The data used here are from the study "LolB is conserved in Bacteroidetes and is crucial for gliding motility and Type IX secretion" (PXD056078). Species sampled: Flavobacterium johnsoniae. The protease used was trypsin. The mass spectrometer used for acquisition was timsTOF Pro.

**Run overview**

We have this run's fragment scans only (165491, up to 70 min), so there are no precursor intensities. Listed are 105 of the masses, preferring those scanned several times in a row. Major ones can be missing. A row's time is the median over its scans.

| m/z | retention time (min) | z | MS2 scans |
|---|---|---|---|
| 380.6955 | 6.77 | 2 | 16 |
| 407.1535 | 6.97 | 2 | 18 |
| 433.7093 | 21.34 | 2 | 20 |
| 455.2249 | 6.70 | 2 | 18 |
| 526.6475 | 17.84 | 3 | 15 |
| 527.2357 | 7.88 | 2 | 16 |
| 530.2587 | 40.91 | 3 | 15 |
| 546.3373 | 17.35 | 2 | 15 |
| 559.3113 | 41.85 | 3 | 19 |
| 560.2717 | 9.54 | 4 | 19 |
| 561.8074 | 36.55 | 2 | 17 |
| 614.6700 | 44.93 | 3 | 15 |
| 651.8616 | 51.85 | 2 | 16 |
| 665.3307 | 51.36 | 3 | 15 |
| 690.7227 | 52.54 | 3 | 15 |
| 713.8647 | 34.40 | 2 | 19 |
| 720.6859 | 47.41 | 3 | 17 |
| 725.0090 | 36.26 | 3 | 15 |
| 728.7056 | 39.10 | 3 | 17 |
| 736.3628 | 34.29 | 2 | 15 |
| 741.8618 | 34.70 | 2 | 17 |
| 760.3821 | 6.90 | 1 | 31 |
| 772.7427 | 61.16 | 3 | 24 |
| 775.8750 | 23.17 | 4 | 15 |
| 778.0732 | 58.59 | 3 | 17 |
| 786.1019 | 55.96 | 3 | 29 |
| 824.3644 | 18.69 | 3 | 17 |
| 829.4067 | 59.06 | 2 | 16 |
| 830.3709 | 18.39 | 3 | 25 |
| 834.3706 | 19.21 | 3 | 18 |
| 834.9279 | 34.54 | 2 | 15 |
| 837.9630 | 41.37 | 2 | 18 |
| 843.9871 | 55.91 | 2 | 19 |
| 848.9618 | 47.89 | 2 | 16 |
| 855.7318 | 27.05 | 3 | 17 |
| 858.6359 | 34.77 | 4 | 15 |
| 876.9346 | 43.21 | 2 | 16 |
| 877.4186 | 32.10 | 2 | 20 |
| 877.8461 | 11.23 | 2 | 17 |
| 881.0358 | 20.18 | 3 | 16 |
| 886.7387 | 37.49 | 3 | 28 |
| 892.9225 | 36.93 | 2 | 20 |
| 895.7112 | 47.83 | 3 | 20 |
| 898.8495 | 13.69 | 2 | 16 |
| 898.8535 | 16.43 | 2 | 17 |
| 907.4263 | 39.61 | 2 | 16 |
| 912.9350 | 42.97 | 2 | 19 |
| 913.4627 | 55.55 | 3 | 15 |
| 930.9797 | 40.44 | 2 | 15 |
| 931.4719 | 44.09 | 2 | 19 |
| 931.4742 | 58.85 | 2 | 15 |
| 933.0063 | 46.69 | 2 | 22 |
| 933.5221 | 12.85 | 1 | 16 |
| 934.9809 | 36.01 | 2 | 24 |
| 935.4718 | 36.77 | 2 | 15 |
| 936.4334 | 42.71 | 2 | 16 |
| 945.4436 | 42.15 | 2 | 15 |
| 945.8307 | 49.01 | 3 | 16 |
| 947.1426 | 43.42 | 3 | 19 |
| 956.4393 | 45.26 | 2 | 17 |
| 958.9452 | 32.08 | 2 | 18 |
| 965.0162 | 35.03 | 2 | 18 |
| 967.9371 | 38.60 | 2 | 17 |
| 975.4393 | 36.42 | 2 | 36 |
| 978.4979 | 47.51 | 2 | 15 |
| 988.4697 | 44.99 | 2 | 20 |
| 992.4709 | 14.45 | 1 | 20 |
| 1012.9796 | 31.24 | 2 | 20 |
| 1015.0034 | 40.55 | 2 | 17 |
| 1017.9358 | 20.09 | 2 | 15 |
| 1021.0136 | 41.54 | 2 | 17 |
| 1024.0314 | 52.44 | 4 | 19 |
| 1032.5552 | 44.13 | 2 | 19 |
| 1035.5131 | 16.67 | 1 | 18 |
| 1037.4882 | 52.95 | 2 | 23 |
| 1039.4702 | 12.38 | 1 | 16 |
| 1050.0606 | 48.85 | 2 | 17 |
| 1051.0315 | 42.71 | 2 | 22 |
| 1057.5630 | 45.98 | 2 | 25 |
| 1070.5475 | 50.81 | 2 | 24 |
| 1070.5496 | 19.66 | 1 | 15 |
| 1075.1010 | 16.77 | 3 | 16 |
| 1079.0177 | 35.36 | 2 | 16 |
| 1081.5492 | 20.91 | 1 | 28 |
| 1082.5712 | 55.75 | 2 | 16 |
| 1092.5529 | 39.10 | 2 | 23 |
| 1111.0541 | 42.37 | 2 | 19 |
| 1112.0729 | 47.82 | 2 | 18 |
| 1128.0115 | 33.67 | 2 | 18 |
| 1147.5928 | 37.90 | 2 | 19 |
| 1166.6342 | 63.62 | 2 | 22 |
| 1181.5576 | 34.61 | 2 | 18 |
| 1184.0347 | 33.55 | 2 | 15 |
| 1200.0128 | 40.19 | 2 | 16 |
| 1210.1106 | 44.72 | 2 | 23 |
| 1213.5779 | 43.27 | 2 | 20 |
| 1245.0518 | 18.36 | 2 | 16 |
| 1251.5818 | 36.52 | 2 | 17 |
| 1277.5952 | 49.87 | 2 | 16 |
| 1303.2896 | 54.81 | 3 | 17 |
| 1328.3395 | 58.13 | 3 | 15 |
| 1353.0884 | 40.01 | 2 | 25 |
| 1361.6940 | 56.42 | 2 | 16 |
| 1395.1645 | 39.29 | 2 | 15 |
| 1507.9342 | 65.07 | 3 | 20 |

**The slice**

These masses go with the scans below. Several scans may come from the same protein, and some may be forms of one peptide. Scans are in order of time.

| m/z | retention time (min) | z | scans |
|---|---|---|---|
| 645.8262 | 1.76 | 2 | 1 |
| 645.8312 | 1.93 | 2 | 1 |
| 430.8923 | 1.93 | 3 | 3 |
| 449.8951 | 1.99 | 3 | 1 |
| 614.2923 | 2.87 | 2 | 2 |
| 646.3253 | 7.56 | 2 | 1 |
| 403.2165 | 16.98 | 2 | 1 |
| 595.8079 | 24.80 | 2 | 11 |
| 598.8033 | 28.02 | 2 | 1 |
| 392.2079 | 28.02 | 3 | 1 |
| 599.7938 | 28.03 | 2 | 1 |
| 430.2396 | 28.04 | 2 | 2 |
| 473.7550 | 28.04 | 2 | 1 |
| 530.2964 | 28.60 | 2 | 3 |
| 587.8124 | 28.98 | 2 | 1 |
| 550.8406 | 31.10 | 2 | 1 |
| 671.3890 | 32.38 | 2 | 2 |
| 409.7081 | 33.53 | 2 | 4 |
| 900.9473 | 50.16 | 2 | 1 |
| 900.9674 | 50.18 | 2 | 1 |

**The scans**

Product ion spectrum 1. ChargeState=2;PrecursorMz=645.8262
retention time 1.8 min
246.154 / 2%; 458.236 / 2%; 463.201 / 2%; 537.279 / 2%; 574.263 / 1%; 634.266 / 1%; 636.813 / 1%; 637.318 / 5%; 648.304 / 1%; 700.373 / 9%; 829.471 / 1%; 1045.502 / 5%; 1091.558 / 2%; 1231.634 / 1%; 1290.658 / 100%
Peak annotations:
1290.658	p
700.373	y7
1045.502	b10
637.318	p-NH3 2+
458.236	y4
246.154	y2
463.201	b4
648.304	b6
574.263	b5-NH3
Interpretation: SNFNKGGKPDAR, probability 90%
From: Small ribosomal subunit protein uS3 (rpsC, A5FMZ4)

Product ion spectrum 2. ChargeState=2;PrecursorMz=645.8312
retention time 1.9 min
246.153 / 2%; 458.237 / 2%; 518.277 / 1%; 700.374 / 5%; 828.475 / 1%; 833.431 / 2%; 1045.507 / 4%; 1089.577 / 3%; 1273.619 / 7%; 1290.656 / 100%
The same precursor as scan 1 and at about the same time. Shared peaks include that scan's b10, y2, y4 and y7.
Peak annotations:
1290.656	p
700.374	y7
1045.507	b10
1089.577	y10
246.153	y2
458.237	y4
833.431	b8
828.475	y8
Interpretation: SNFNKGGKPDAR, probability 90%
From: Small ribosomal subunit protein uS3 (rpsC, A5FMZ4)

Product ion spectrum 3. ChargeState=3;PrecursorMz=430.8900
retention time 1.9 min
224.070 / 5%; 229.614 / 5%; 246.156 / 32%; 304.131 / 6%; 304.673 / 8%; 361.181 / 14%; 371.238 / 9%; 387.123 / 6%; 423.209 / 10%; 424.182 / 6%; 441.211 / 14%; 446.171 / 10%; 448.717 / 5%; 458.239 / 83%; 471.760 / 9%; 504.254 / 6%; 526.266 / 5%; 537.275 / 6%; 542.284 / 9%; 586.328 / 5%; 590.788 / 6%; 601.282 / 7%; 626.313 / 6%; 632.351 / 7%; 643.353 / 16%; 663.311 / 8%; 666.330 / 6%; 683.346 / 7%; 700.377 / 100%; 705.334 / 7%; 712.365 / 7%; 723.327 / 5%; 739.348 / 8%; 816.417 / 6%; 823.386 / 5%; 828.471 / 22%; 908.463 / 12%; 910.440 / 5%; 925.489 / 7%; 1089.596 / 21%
The same neutral mass as scan 2, at another charge and at about the same time. Shared peaks include scan 2's y2, y4, y7, y8 and y10.
Peak annotations:
700.377	y7
458.239	y4
246.156	y2
828.471	y8
1089.596	y10
643.353	y6
361.181	y3
441.211	y4-NH3
446.171	b4-NH3
471.760	y9 2+
371.238	internal KGGK
683.346	y7-NH3
705.334	b7
925.489	y9-NH3
504.254	internal NFNK
586.328	y5
Interpretation: SNFNKGGKPDAR, probability 99%
From: Small ribosomal subunit protein uS3 (rpsC, A5FMZ4)

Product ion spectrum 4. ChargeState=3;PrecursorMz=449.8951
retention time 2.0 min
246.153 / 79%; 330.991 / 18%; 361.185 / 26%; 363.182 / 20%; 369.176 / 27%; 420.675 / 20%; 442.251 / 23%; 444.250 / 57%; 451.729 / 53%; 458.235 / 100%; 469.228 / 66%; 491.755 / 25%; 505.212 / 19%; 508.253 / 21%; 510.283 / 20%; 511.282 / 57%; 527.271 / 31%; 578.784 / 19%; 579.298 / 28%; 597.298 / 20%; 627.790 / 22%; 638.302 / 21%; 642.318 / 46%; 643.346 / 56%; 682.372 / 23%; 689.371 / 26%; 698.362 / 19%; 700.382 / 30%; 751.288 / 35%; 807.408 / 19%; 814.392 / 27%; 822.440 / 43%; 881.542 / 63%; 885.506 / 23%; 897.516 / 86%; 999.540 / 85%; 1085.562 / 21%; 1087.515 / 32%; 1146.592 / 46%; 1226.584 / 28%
Against scan 3, this peptide measures about 57.02 Da heavier. Shared peaks include scan 3's y2, y3, y4, y6 and y7. Shifted by that mass: that scan's y8 to 885.506, y10 to 1146.592.
Peak annotations:
458.235	y4
999.540	y9
246.153	y2
643.346	y6
1146.592	y10
700.382	y7
361.185	y3
491.755	y9-NH3 2+
885.506	y8
682.372	y7-H2O
578.784	b11-NH3 2+
Interpretation: SNFNK(cam)GGKPDAR, probability 60%; else SNFNKGGK(cam)PDAR, probability 5%; else (cam)-SNFNKGGKPDAR, probability 5%
The doubt is over which residue is modified.
From: Small ribosomal subunit protein uS3 (rpsC, A5FMZ4), if the peptide is right

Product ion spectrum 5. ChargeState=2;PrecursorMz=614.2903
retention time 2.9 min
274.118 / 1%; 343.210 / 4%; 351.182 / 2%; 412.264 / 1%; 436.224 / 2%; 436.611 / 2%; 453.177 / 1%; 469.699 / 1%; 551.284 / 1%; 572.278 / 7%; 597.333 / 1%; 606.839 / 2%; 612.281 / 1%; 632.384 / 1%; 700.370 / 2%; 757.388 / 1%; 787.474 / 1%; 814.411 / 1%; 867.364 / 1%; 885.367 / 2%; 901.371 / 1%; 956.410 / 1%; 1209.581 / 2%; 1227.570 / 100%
Peak annotations:
1227.570	p
572.278	y6
343.210	y3
885.367	b11
700.370	y7
436.224	y10 2+
757.388	y8
469.699	b12-H2O 2+
956.410	b12
814.411	y9
867.364	b11-H2O
453.177	b6-H2O
Interpretation: (pyro)-QSGTGGGKGGDAPR, probability 99%
From: Small ribosomal subunit protein uS3 (rpsC, A5FMZ4)

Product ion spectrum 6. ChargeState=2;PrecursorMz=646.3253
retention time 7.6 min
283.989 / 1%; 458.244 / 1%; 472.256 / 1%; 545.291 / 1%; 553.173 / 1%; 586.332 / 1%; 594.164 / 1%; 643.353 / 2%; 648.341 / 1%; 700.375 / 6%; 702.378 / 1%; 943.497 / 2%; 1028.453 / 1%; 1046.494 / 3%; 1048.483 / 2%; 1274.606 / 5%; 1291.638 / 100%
Compared with scan 3, the neutral mass is about 0.99 Da heavier. The peaks in common include scan 3's y5, y6 and y7. Shifted by that mass, divided by the ion's charge: that scan's y9 2+ to 472.256.
Peak annotations:
1291.638	p
700.375	y7
1046.494	b10
943.497	y9
643.353	y6
472.256	y9 2+
586.332	y5
Interpretation: SNFN(deam)KGGKPDAR, probability 80%; else SN(deam)FNKGGKPDAR, probability 10%
The doubt is over which residue is modified.
From: Small ribosomal subunit protein uS3 (rpsC, A5FMZ4)

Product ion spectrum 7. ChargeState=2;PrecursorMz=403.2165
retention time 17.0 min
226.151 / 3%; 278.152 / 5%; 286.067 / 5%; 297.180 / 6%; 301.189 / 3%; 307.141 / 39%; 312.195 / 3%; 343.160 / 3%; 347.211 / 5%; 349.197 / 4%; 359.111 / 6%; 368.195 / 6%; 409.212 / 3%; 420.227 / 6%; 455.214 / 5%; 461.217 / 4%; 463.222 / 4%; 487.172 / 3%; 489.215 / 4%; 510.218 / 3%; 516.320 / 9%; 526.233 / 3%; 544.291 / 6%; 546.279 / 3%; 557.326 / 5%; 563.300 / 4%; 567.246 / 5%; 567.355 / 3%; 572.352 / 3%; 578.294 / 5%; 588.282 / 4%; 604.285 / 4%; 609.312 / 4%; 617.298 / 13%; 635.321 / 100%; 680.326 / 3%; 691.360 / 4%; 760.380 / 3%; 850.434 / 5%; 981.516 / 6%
Peak annotations:
635.321	y6
307.141	y2
617.298	y6-H2O
420.227	y3
368.195	b5-H2O
578.294	y5
Interpretation: GIGSAIC(cam)K, probability 70%
From: 3-oxoacyl-[acyl-carrier protein] reductase (SAMN05444388_101842, A0A1M6Q024), if the peptide is right

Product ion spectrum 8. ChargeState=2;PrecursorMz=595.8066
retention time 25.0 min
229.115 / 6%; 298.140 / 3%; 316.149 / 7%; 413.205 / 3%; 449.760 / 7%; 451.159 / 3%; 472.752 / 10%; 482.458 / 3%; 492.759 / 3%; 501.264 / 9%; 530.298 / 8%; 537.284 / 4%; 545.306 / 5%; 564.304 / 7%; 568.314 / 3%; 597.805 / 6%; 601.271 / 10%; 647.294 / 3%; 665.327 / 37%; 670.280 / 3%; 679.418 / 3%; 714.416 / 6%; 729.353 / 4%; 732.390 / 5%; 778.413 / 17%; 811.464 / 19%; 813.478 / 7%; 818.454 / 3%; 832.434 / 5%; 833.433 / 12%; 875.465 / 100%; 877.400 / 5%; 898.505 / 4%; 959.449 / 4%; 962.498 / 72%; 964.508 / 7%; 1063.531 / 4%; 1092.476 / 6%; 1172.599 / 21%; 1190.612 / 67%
Peak annotations:
875.465	y8
962.498	y9
1190.612	p
665.327	y6
811.464	y8-CH4SO
778.413	y7
472.752	y9-H2O 2+
316.149	b3
714.416	y7-CH4SO
229.115	b2
898.505	y9-CH4SO
298.140	b3-H2O
413.205	b4
Interpretation: DLSPLAGM(ox)DKK, probability 90%
From: Small ribosomal subunit protein uS3 (rpsC, A5FMZ4)

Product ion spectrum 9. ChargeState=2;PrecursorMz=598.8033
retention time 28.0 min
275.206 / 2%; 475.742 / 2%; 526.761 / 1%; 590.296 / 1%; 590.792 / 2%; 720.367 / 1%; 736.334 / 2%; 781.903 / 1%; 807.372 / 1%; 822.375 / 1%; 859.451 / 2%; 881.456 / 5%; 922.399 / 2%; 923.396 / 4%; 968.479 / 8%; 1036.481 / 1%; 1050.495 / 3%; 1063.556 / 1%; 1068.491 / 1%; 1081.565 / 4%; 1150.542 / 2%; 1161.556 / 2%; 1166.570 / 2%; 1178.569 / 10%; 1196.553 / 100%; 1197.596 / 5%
Peak annotations:
968.479	y9
881.456	y8
1081.565	y10
1050.495	b10
275.206	y2
922.399	b9
475.742	y9-H2O 2+
590.296	p-NH3 2+
1063.556	y10-H2O
Interpretation: DLSPLAGMDKK + a sodium ion in place of a proton (+21.982 Da) (site open), probability 90%
From: Small ribosomal subunit protein uS3 (rpsC, A5FMZ4)

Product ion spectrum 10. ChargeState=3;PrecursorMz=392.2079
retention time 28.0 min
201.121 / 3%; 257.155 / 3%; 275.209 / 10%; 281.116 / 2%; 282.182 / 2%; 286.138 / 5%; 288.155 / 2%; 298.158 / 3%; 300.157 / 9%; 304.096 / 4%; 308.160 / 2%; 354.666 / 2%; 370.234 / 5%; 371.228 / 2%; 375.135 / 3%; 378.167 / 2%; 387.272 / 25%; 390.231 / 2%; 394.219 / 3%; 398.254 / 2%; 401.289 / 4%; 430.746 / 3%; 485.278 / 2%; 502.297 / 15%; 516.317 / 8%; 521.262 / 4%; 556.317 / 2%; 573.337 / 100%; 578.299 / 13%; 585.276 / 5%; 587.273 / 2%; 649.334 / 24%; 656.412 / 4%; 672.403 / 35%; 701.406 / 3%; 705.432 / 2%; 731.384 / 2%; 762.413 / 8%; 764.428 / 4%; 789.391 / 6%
Peak annotations:
649.334	y6
578.299	y5
275.209	y2
762.413	y7
201.121	a2
288.155	a3
390.231	y3
Interpretation: DLSPLAGMDKK, probability 98%
From: Small ribosomal subunit protein uS3 (rpsC, A5FMZ4)

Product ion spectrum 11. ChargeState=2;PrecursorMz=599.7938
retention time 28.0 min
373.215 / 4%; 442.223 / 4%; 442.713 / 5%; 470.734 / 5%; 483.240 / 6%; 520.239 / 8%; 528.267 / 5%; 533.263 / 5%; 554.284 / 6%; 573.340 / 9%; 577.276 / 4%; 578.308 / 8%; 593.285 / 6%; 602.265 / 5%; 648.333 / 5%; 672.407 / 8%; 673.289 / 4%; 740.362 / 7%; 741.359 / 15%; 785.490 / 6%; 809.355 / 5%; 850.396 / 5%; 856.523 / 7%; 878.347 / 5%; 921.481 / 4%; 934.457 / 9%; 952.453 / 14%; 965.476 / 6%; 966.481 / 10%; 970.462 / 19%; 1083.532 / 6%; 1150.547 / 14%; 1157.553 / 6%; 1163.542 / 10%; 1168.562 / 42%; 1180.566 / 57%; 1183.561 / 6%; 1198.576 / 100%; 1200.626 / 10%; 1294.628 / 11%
Peak annotations:
1198.576	p
970.462	y9
952.453	y9-H2O
1083.532	y10
533.263	y10-H2O 2+
602.265	y5
673.289	y6
442.223	y8 2+
Interpretation: DLSPLAGMDKK with an aluminium ion in place of three protons (+23.958 Da); the site is not settled, probability 40%
From: Small ribosomal subunit protein uS3 (rpsC, A5FMZ4), if the peptide is right

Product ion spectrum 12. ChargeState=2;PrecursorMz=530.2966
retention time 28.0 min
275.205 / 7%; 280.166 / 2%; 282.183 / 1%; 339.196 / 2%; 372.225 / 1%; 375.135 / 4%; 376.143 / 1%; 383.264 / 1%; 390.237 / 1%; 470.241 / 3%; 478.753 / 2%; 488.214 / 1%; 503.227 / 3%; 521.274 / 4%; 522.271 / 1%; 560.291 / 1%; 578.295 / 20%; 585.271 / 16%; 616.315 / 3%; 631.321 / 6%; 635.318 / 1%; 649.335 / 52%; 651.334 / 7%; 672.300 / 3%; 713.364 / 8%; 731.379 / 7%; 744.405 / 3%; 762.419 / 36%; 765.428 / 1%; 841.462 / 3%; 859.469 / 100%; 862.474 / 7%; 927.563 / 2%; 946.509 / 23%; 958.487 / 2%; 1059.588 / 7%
Relative to scan 10, the neutral mass is about 115.02 Da lighter. Shared peaks include scan 10's y2, y3, y5, y6 and y7.
Peak annotations:
859.469	y8
649.335	y6
762.419	y7
946.509	y9
578.295	y5
585.271	internal PLAGMD
275.205	y2
1059.588	p
631.321	y6-H2O
375.135	internal AGMD
521.274	y4
470.241	internal PLAGM
841.462	y8-H2O
744.405	y7-H2O
280.166	b3-H2O
282.183	internal PLA
560.291	y5-H2O
372.225	y3-H2O
390.237	y3
Interpretation: LSPLAGMDKK, probability 99%
From: Small ribosomal subunit protein uS3 (rpsC, A5FMZ4)

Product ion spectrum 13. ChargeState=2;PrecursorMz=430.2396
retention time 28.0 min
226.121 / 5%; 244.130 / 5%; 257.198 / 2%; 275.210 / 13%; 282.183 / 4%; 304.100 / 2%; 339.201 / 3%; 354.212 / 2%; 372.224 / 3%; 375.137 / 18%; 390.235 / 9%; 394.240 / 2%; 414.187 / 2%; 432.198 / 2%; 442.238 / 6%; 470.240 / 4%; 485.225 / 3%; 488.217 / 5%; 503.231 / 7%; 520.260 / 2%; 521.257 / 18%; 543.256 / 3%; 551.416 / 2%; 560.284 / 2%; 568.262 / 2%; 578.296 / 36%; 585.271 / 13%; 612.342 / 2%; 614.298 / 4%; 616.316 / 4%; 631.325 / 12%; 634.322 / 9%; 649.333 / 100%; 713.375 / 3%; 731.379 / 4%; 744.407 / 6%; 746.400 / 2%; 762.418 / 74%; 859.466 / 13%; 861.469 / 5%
Compared with scan 12, this peptide measures about 200.11 Da lighter. Recurring here: that scan's y2, y3, y5, y6 and y7.
Peak annotations:
649.333	y6
762.418	y7
578.296	y5
585.271	b6
275.210	y2
859.466	p
631.325	y6-H2O
390.235	y3
744.407	y7-H2O
244.130	internal DK
470.240	b5
282.183	b3
372.224	y3-H2O
713.375	b7
339.201	b4
257.198	y2-H2O
560.284	y5-H2O
Interpretation: PLAGMDKK, probability 99%
From: Small ribosomal subunit protein uS3 (rpsC, A5FMZ4)

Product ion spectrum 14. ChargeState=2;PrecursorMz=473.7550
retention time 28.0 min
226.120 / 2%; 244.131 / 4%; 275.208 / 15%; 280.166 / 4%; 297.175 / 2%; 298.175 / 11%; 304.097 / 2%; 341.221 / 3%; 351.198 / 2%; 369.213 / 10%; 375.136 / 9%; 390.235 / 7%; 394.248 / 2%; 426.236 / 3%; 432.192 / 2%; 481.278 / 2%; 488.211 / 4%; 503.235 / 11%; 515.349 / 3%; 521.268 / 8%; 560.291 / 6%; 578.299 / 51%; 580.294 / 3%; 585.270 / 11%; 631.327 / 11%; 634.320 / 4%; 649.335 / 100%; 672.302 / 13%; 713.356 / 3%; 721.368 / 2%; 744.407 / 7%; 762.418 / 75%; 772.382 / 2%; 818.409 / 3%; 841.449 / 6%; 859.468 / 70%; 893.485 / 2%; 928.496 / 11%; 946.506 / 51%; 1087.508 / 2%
Against scan 13, the neutral mass is about 87.03 Da heavier. Shared peaks include that scan's y2, y3, y5, y6 and y7. Shifted by that mass: that scan's b3 to 369.213 (b4 here), b4 to 426.236 (b5 here), b6 to 672.302 (b7 here).
Peak annotations:
649.335	y6
762.418	y7
859.468	y8
578.299	y5
946.506	p
275.208	y2
672.302	b7
298.175	b3
631.327	y6-H2O
585.270	internal PLAGMD
369.213	b4
375.136	internal AGMD
390.235	y3
744.407	y7-H2O
560.291	y5-H2O
280.166	b3-H2O
244.131	internal DK
426.236	b5
341.221	a4
351.198	b4-H2O
432.192	internal GMDK
304.097	internal GMD
Interpretation: SPLAGMDKK, probability 99%
From: Small ribosomal subunit protein uS3 (rpsC, A5FMZ4)

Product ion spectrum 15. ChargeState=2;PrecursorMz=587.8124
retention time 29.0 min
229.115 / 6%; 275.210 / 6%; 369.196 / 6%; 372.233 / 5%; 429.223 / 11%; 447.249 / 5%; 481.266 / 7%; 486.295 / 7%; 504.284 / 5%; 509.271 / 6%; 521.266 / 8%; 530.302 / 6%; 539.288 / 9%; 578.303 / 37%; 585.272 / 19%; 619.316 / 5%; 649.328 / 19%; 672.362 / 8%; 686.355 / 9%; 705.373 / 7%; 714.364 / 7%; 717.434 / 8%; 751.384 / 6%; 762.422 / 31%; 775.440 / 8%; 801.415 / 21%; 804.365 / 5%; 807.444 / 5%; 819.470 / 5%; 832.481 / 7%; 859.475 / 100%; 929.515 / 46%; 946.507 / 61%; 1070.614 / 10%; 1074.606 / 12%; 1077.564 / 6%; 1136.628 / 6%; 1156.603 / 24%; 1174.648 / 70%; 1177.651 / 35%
Same neutral mass as scan 10, at another charge. The peaks in common include that scan's y2, y5, y6 and y7.
Peak annotations:
859.475	y8
946.507	y9
578.303	y5
762.422	y7
649.328	y6
585.272	internal PLAGMD
521.266	y4
229.115	b2
275.210	y2
530.302	y10 2+
372.233	y3-H2O
Interpretation: DLSPLAGMDKK, probability 99%
From: Small ribosomal subunit protein uS3 (rpsC, A5FMZ4)

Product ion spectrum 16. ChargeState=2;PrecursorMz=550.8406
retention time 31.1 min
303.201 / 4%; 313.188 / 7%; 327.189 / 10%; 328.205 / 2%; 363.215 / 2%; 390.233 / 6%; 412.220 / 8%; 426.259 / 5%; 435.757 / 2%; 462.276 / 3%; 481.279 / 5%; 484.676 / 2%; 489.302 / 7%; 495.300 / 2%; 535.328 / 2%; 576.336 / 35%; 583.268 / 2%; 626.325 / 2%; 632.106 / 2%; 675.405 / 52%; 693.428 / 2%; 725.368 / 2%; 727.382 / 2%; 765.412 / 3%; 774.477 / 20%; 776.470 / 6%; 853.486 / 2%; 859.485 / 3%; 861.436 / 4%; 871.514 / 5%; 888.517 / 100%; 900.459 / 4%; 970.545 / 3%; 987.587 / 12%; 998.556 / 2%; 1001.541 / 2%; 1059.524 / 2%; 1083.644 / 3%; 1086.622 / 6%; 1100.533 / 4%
Peak annotations:
888.517	y9
675.405	y7
576.336	y6
774.477	y8
987.587	y10
313.188	internal VNV
489.302	y5
390.233	y4
303.201	y3
970.545	y10-NH3
693.428	b7-H2O
435.757	y9-H2O 2+
Interpretation: IVNVVSVSGVK, probability 99%
From: 3-oxoacyl-[acyl-carrier protein] reductase (SAMN05444388_101842, A0A1M6Q024)

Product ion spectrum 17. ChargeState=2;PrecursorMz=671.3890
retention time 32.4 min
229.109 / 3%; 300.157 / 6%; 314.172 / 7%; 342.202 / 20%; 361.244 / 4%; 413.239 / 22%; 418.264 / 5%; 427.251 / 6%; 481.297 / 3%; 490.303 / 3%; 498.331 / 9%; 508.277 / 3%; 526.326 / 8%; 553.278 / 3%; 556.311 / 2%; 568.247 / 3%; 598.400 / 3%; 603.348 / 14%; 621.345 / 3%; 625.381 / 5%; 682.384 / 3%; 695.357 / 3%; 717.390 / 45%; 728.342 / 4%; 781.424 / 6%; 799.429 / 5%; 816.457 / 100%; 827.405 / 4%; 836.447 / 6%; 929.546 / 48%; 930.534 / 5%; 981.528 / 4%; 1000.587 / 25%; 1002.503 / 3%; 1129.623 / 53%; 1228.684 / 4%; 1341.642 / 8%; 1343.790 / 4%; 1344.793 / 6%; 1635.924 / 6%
Peak annotations:
816.457	y8
1129.623	y11
929.546	y9
717.390	y7
1000.587	y10
413.239	b4
342.202	b3
603.348	y6
498.331	a5
526.326	b5
314.172	internal EAI
300.157	internal VEA
836.447	b8-NH3
418.264	y4
799.429	y8-NH3
625.381	b6
1228.684	y12
361.244	y3
981.528	b10
556.311	y11-H2O 2+
Interpretation: LVEAIVNNAGITK, probability 50%; else IVEAIVNNAGITK, probability 50%
These differ only by I and L, which have the same mass.
From: 3-oxoacyl-[acyl-carrier protein] reductase (SAMN05444388_101842, A0A1M6Q024)

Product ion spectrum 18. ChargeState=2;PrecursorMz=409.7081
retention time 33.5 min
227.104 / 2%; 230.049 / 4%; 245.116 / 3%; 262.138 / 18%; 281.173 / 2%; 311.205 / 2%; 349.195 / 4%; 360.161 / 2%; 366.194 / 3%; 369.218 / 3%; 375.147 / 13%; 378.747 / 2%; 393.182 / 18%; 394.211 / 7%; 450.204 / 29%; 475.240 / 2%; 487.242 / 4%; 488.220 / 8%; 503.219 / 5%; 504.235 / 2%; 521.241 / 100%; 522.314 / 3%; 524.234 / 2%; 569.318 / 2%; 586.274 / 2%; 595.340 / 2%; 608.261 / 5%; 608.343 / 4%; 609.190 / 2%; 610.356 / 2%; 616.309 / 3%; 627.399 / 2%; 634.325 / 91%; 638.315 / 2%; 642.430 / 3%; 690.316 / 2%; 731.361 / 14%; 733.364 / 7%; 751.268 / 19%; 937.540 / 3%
Relative to scan 14, the neutral mass is about 128.09 Da lighter. Shared peaks include scan 14's b4. Moved by the same mass: scan 14's y3 to 262.138 (y2 here), y5 to 450.204 (y4 here), y6 to 521.241 (y5 here), y7 to 634.325 (y6 here).
Peak annotations:
521.241	y5
634.325	y6
450.204	y4
262.138	y2
393.182	y3
245.116	y2-NH3
366.194	y7 2+
616.309	y6-H2O
369.218	b4
Interpretation: SPLAGMDK, probability 99%
From: Small ribosomal subunit protein uS3 (rpsC, A5FMZ4)

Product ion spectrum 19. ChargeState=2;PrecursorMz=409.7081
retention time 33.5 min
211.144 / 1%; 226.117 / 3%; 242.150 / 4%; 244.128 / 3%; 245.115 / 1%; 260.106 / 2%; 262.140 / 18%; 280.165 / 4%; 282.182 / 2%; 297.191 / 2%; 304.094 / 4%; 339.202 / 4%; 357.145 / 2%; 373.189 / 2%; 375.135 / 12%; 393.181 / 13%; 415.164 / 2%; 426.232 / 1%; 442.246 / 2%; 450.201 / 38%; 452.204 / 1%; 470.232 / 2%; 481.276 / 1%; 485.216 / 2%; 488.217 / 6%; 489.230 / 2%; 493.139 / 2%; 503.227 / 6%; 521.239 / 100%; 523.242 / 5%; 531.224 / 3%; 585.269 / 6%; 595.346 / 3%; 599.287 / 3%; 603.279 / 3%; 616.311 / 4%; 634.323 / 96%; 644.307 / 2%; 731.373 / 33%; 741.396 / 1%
The same precursor as scan 18 and at about the same time. Recurring here: scan 18's y2, y3, y4, y5 and y6.
Peak annotations:
521.239	y5
634.323	y6
450.201	y4
731.373	y7
262.140	y2
393.181	y3
375.135	internal AGMD
503.227	y5-H2O
585.269	internal PLAGMD
616.311	y6-H2O
339.202	internal PLAG
242.150	internal LAG
280.165	b3-H2O
304.094	internal GMD
244.128	y2-H2O
282.182	internal PLA
260.106	internal AGM
373.189	internal LAGM
426.232	b5
211.144	internal PL
245.115	y2-NH3
Interpretation: SPLAGMDK, probability 99%
From: Small ribosomal subunit protein uS3 (rpsC, A5FMZ4)

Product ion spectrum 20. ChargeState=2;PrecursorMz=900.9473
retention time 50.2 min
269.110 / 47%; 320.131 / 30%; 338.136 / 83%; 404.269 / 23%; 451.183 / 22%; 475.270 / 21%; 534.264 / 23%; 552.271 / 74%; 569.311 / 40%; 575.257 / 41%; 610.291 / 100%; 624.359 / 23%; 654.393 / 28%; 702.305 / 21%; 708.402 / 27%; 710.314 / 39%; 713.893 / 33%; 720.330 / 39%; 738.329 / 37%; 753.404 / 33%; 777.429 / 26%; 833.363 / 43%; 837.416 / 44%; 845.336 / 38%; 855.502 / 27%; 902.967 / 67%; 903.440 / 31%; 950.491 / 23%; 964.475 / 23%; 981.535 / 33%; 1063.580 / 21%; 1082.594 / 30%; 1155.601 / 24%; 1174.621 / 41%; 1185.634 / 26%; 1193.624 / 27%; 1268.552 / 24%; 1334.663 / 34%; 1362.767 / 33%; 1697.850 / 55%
Peak annotations:
610.291	y6
338.136	b3
552.271	b5
269.110	y2
837.416	y8
1174.621	b11-NH3
720.330	b7-H2O
738.329	b7
534.264	b5-H2O
950.491	y9
1063.580	y10
Interpretation: SSYITGEIININGGIYS, probability 90%
From: 3-oxoacyl-[acyl-carrier protein] reductase (SAMN05444388_101842, A0A1M6Q024)

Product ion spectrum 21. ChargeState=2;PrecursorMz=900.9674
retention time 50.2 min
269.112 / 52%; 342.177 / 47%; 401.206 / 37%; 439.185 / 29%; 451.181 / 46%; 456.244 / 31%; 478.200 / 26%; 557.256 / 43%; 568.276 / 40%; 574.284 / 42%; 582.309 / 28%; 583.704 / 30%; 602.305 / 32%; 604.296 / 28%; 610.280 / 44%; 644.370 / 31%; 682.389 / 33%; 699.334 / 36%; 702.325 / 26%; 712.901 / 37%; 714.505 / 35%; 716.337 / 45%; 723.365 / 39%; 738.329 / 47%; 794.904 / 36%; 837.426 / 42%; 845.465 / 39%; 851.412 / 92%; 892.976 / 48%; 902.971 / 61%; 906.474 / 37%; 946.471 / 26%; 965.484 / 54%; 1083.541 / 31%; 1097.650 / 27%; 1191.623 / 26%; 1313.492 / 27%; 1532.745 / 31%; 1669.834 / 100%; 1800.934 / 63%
Same precursor as scan 20 and at about the same time. Shared peaks include scan 20's b7, y2 and y6.
Peak annotations:
851.412	b8
269.112	y2
738.329	b7
342.177	internal NIN
610.280	y6
723.365	y7
1191.623	b11
Interpretation: SSYITGEIININGGIYS, probability 90%
From: 3-oxoacyl-[acyl-carrier protein] reductase (SAMN05444388_101842, A0A1M6Q024)

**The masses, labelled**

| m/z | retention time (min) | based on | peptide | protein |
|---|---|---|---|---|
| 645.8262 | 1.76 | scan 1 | SNFNKGGKPDAR | rpsC |
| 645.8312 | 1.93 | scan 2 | SNFNKGGKPDAR | rpsC |
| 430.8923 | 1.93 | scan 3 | SNFNKGGKPDAR | rpsC |
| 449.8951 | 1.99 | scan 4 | SNFNK(cam)GGKPDAR (uncertain) | rpsC, if the peptide is right |
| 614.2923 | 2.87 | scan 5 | (pyro)-QSGTGGGKGGDAPR | rpsC |
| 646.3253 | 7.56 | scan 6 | SNFN(deam)KGGKPDAR (site uncertain) | rpsC |
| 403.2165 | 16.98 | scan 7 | GIGSAIC(cam)K (uncertain) | 3-oxoacyl-[acyl-carrier protein] reductase (A0A1M6Q024), if the peptide is right |
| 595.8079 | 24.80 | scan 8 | DLSPLAGM(ox)DKK | rpsC |
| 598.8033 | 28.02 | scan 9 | DLSPLAGMDKK and a sodium ion in place of a proton (+21.982 Da), position not fixed by the fragments | rpsC |
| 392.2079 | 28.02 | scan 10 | DLSPLAGMDKK | rpsC |
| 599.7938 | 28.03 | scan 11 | DLSPLAGMDKK with an aluminium ion in place of three protons (+23.958 Da); the site is not settled (only a guess) | rpsC, if the peptide is right |
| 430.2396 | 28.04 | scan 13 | PLAGMDKK | rpsC |
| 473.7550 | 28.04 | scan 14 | SPLAGMDKK | rpsC |
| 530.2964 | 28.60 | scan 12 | LSPLAGMDKK | rpsC |
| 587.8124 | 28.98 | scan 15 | DLSPLAGMDKK | rpsC |
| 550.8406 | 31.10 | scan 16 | IVNVVSVSGVK | 3-oxoacyl-[acyl-carrier protein] reductase (A0A1M6Q024) |
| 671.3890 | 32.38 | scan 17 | LVEAIVNNAGITK (I or L uncertain) | 3-oxoacyl-[acyl-carrier protein] reductase (A0A1M6Q024) |
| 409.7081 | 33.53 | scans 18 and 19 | SPLAGMDK | rpsC |
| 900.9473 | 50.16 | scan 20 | SSYITGEIININGGIYS | 3-oxoacyl-[acyl-carrier protein] reductase (A0A1M6Q024) |
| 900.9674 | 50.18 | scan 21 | SSYITGEIININGGIYS | 3-oxoacyl-[acyl-carrier protein] reductase (A0A1M6Q024) |

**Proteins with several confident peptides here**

- Scans 1, 2, 3, 5, 6, 8, 9, 10, 12, 13, 14, 15, 18 and 19: 7 peptides of Small ribosomal subunit protein uS3 (rpsC, A5FMZ4). These scans cover residues 211-235 and 238-249 of its 252 residues. Scans 4 and 11 may belong here too.
- Scans 16, 17, 20 and 21: 3 peptides of 3-oxoacyl-[acyl-carrier protein] reductase (SAMN05444388_101842, A0A1M6Q024). These scans cover residues 82-94, 136-146 and 227-243 of its 243 residues. Scan 7 may belong here too.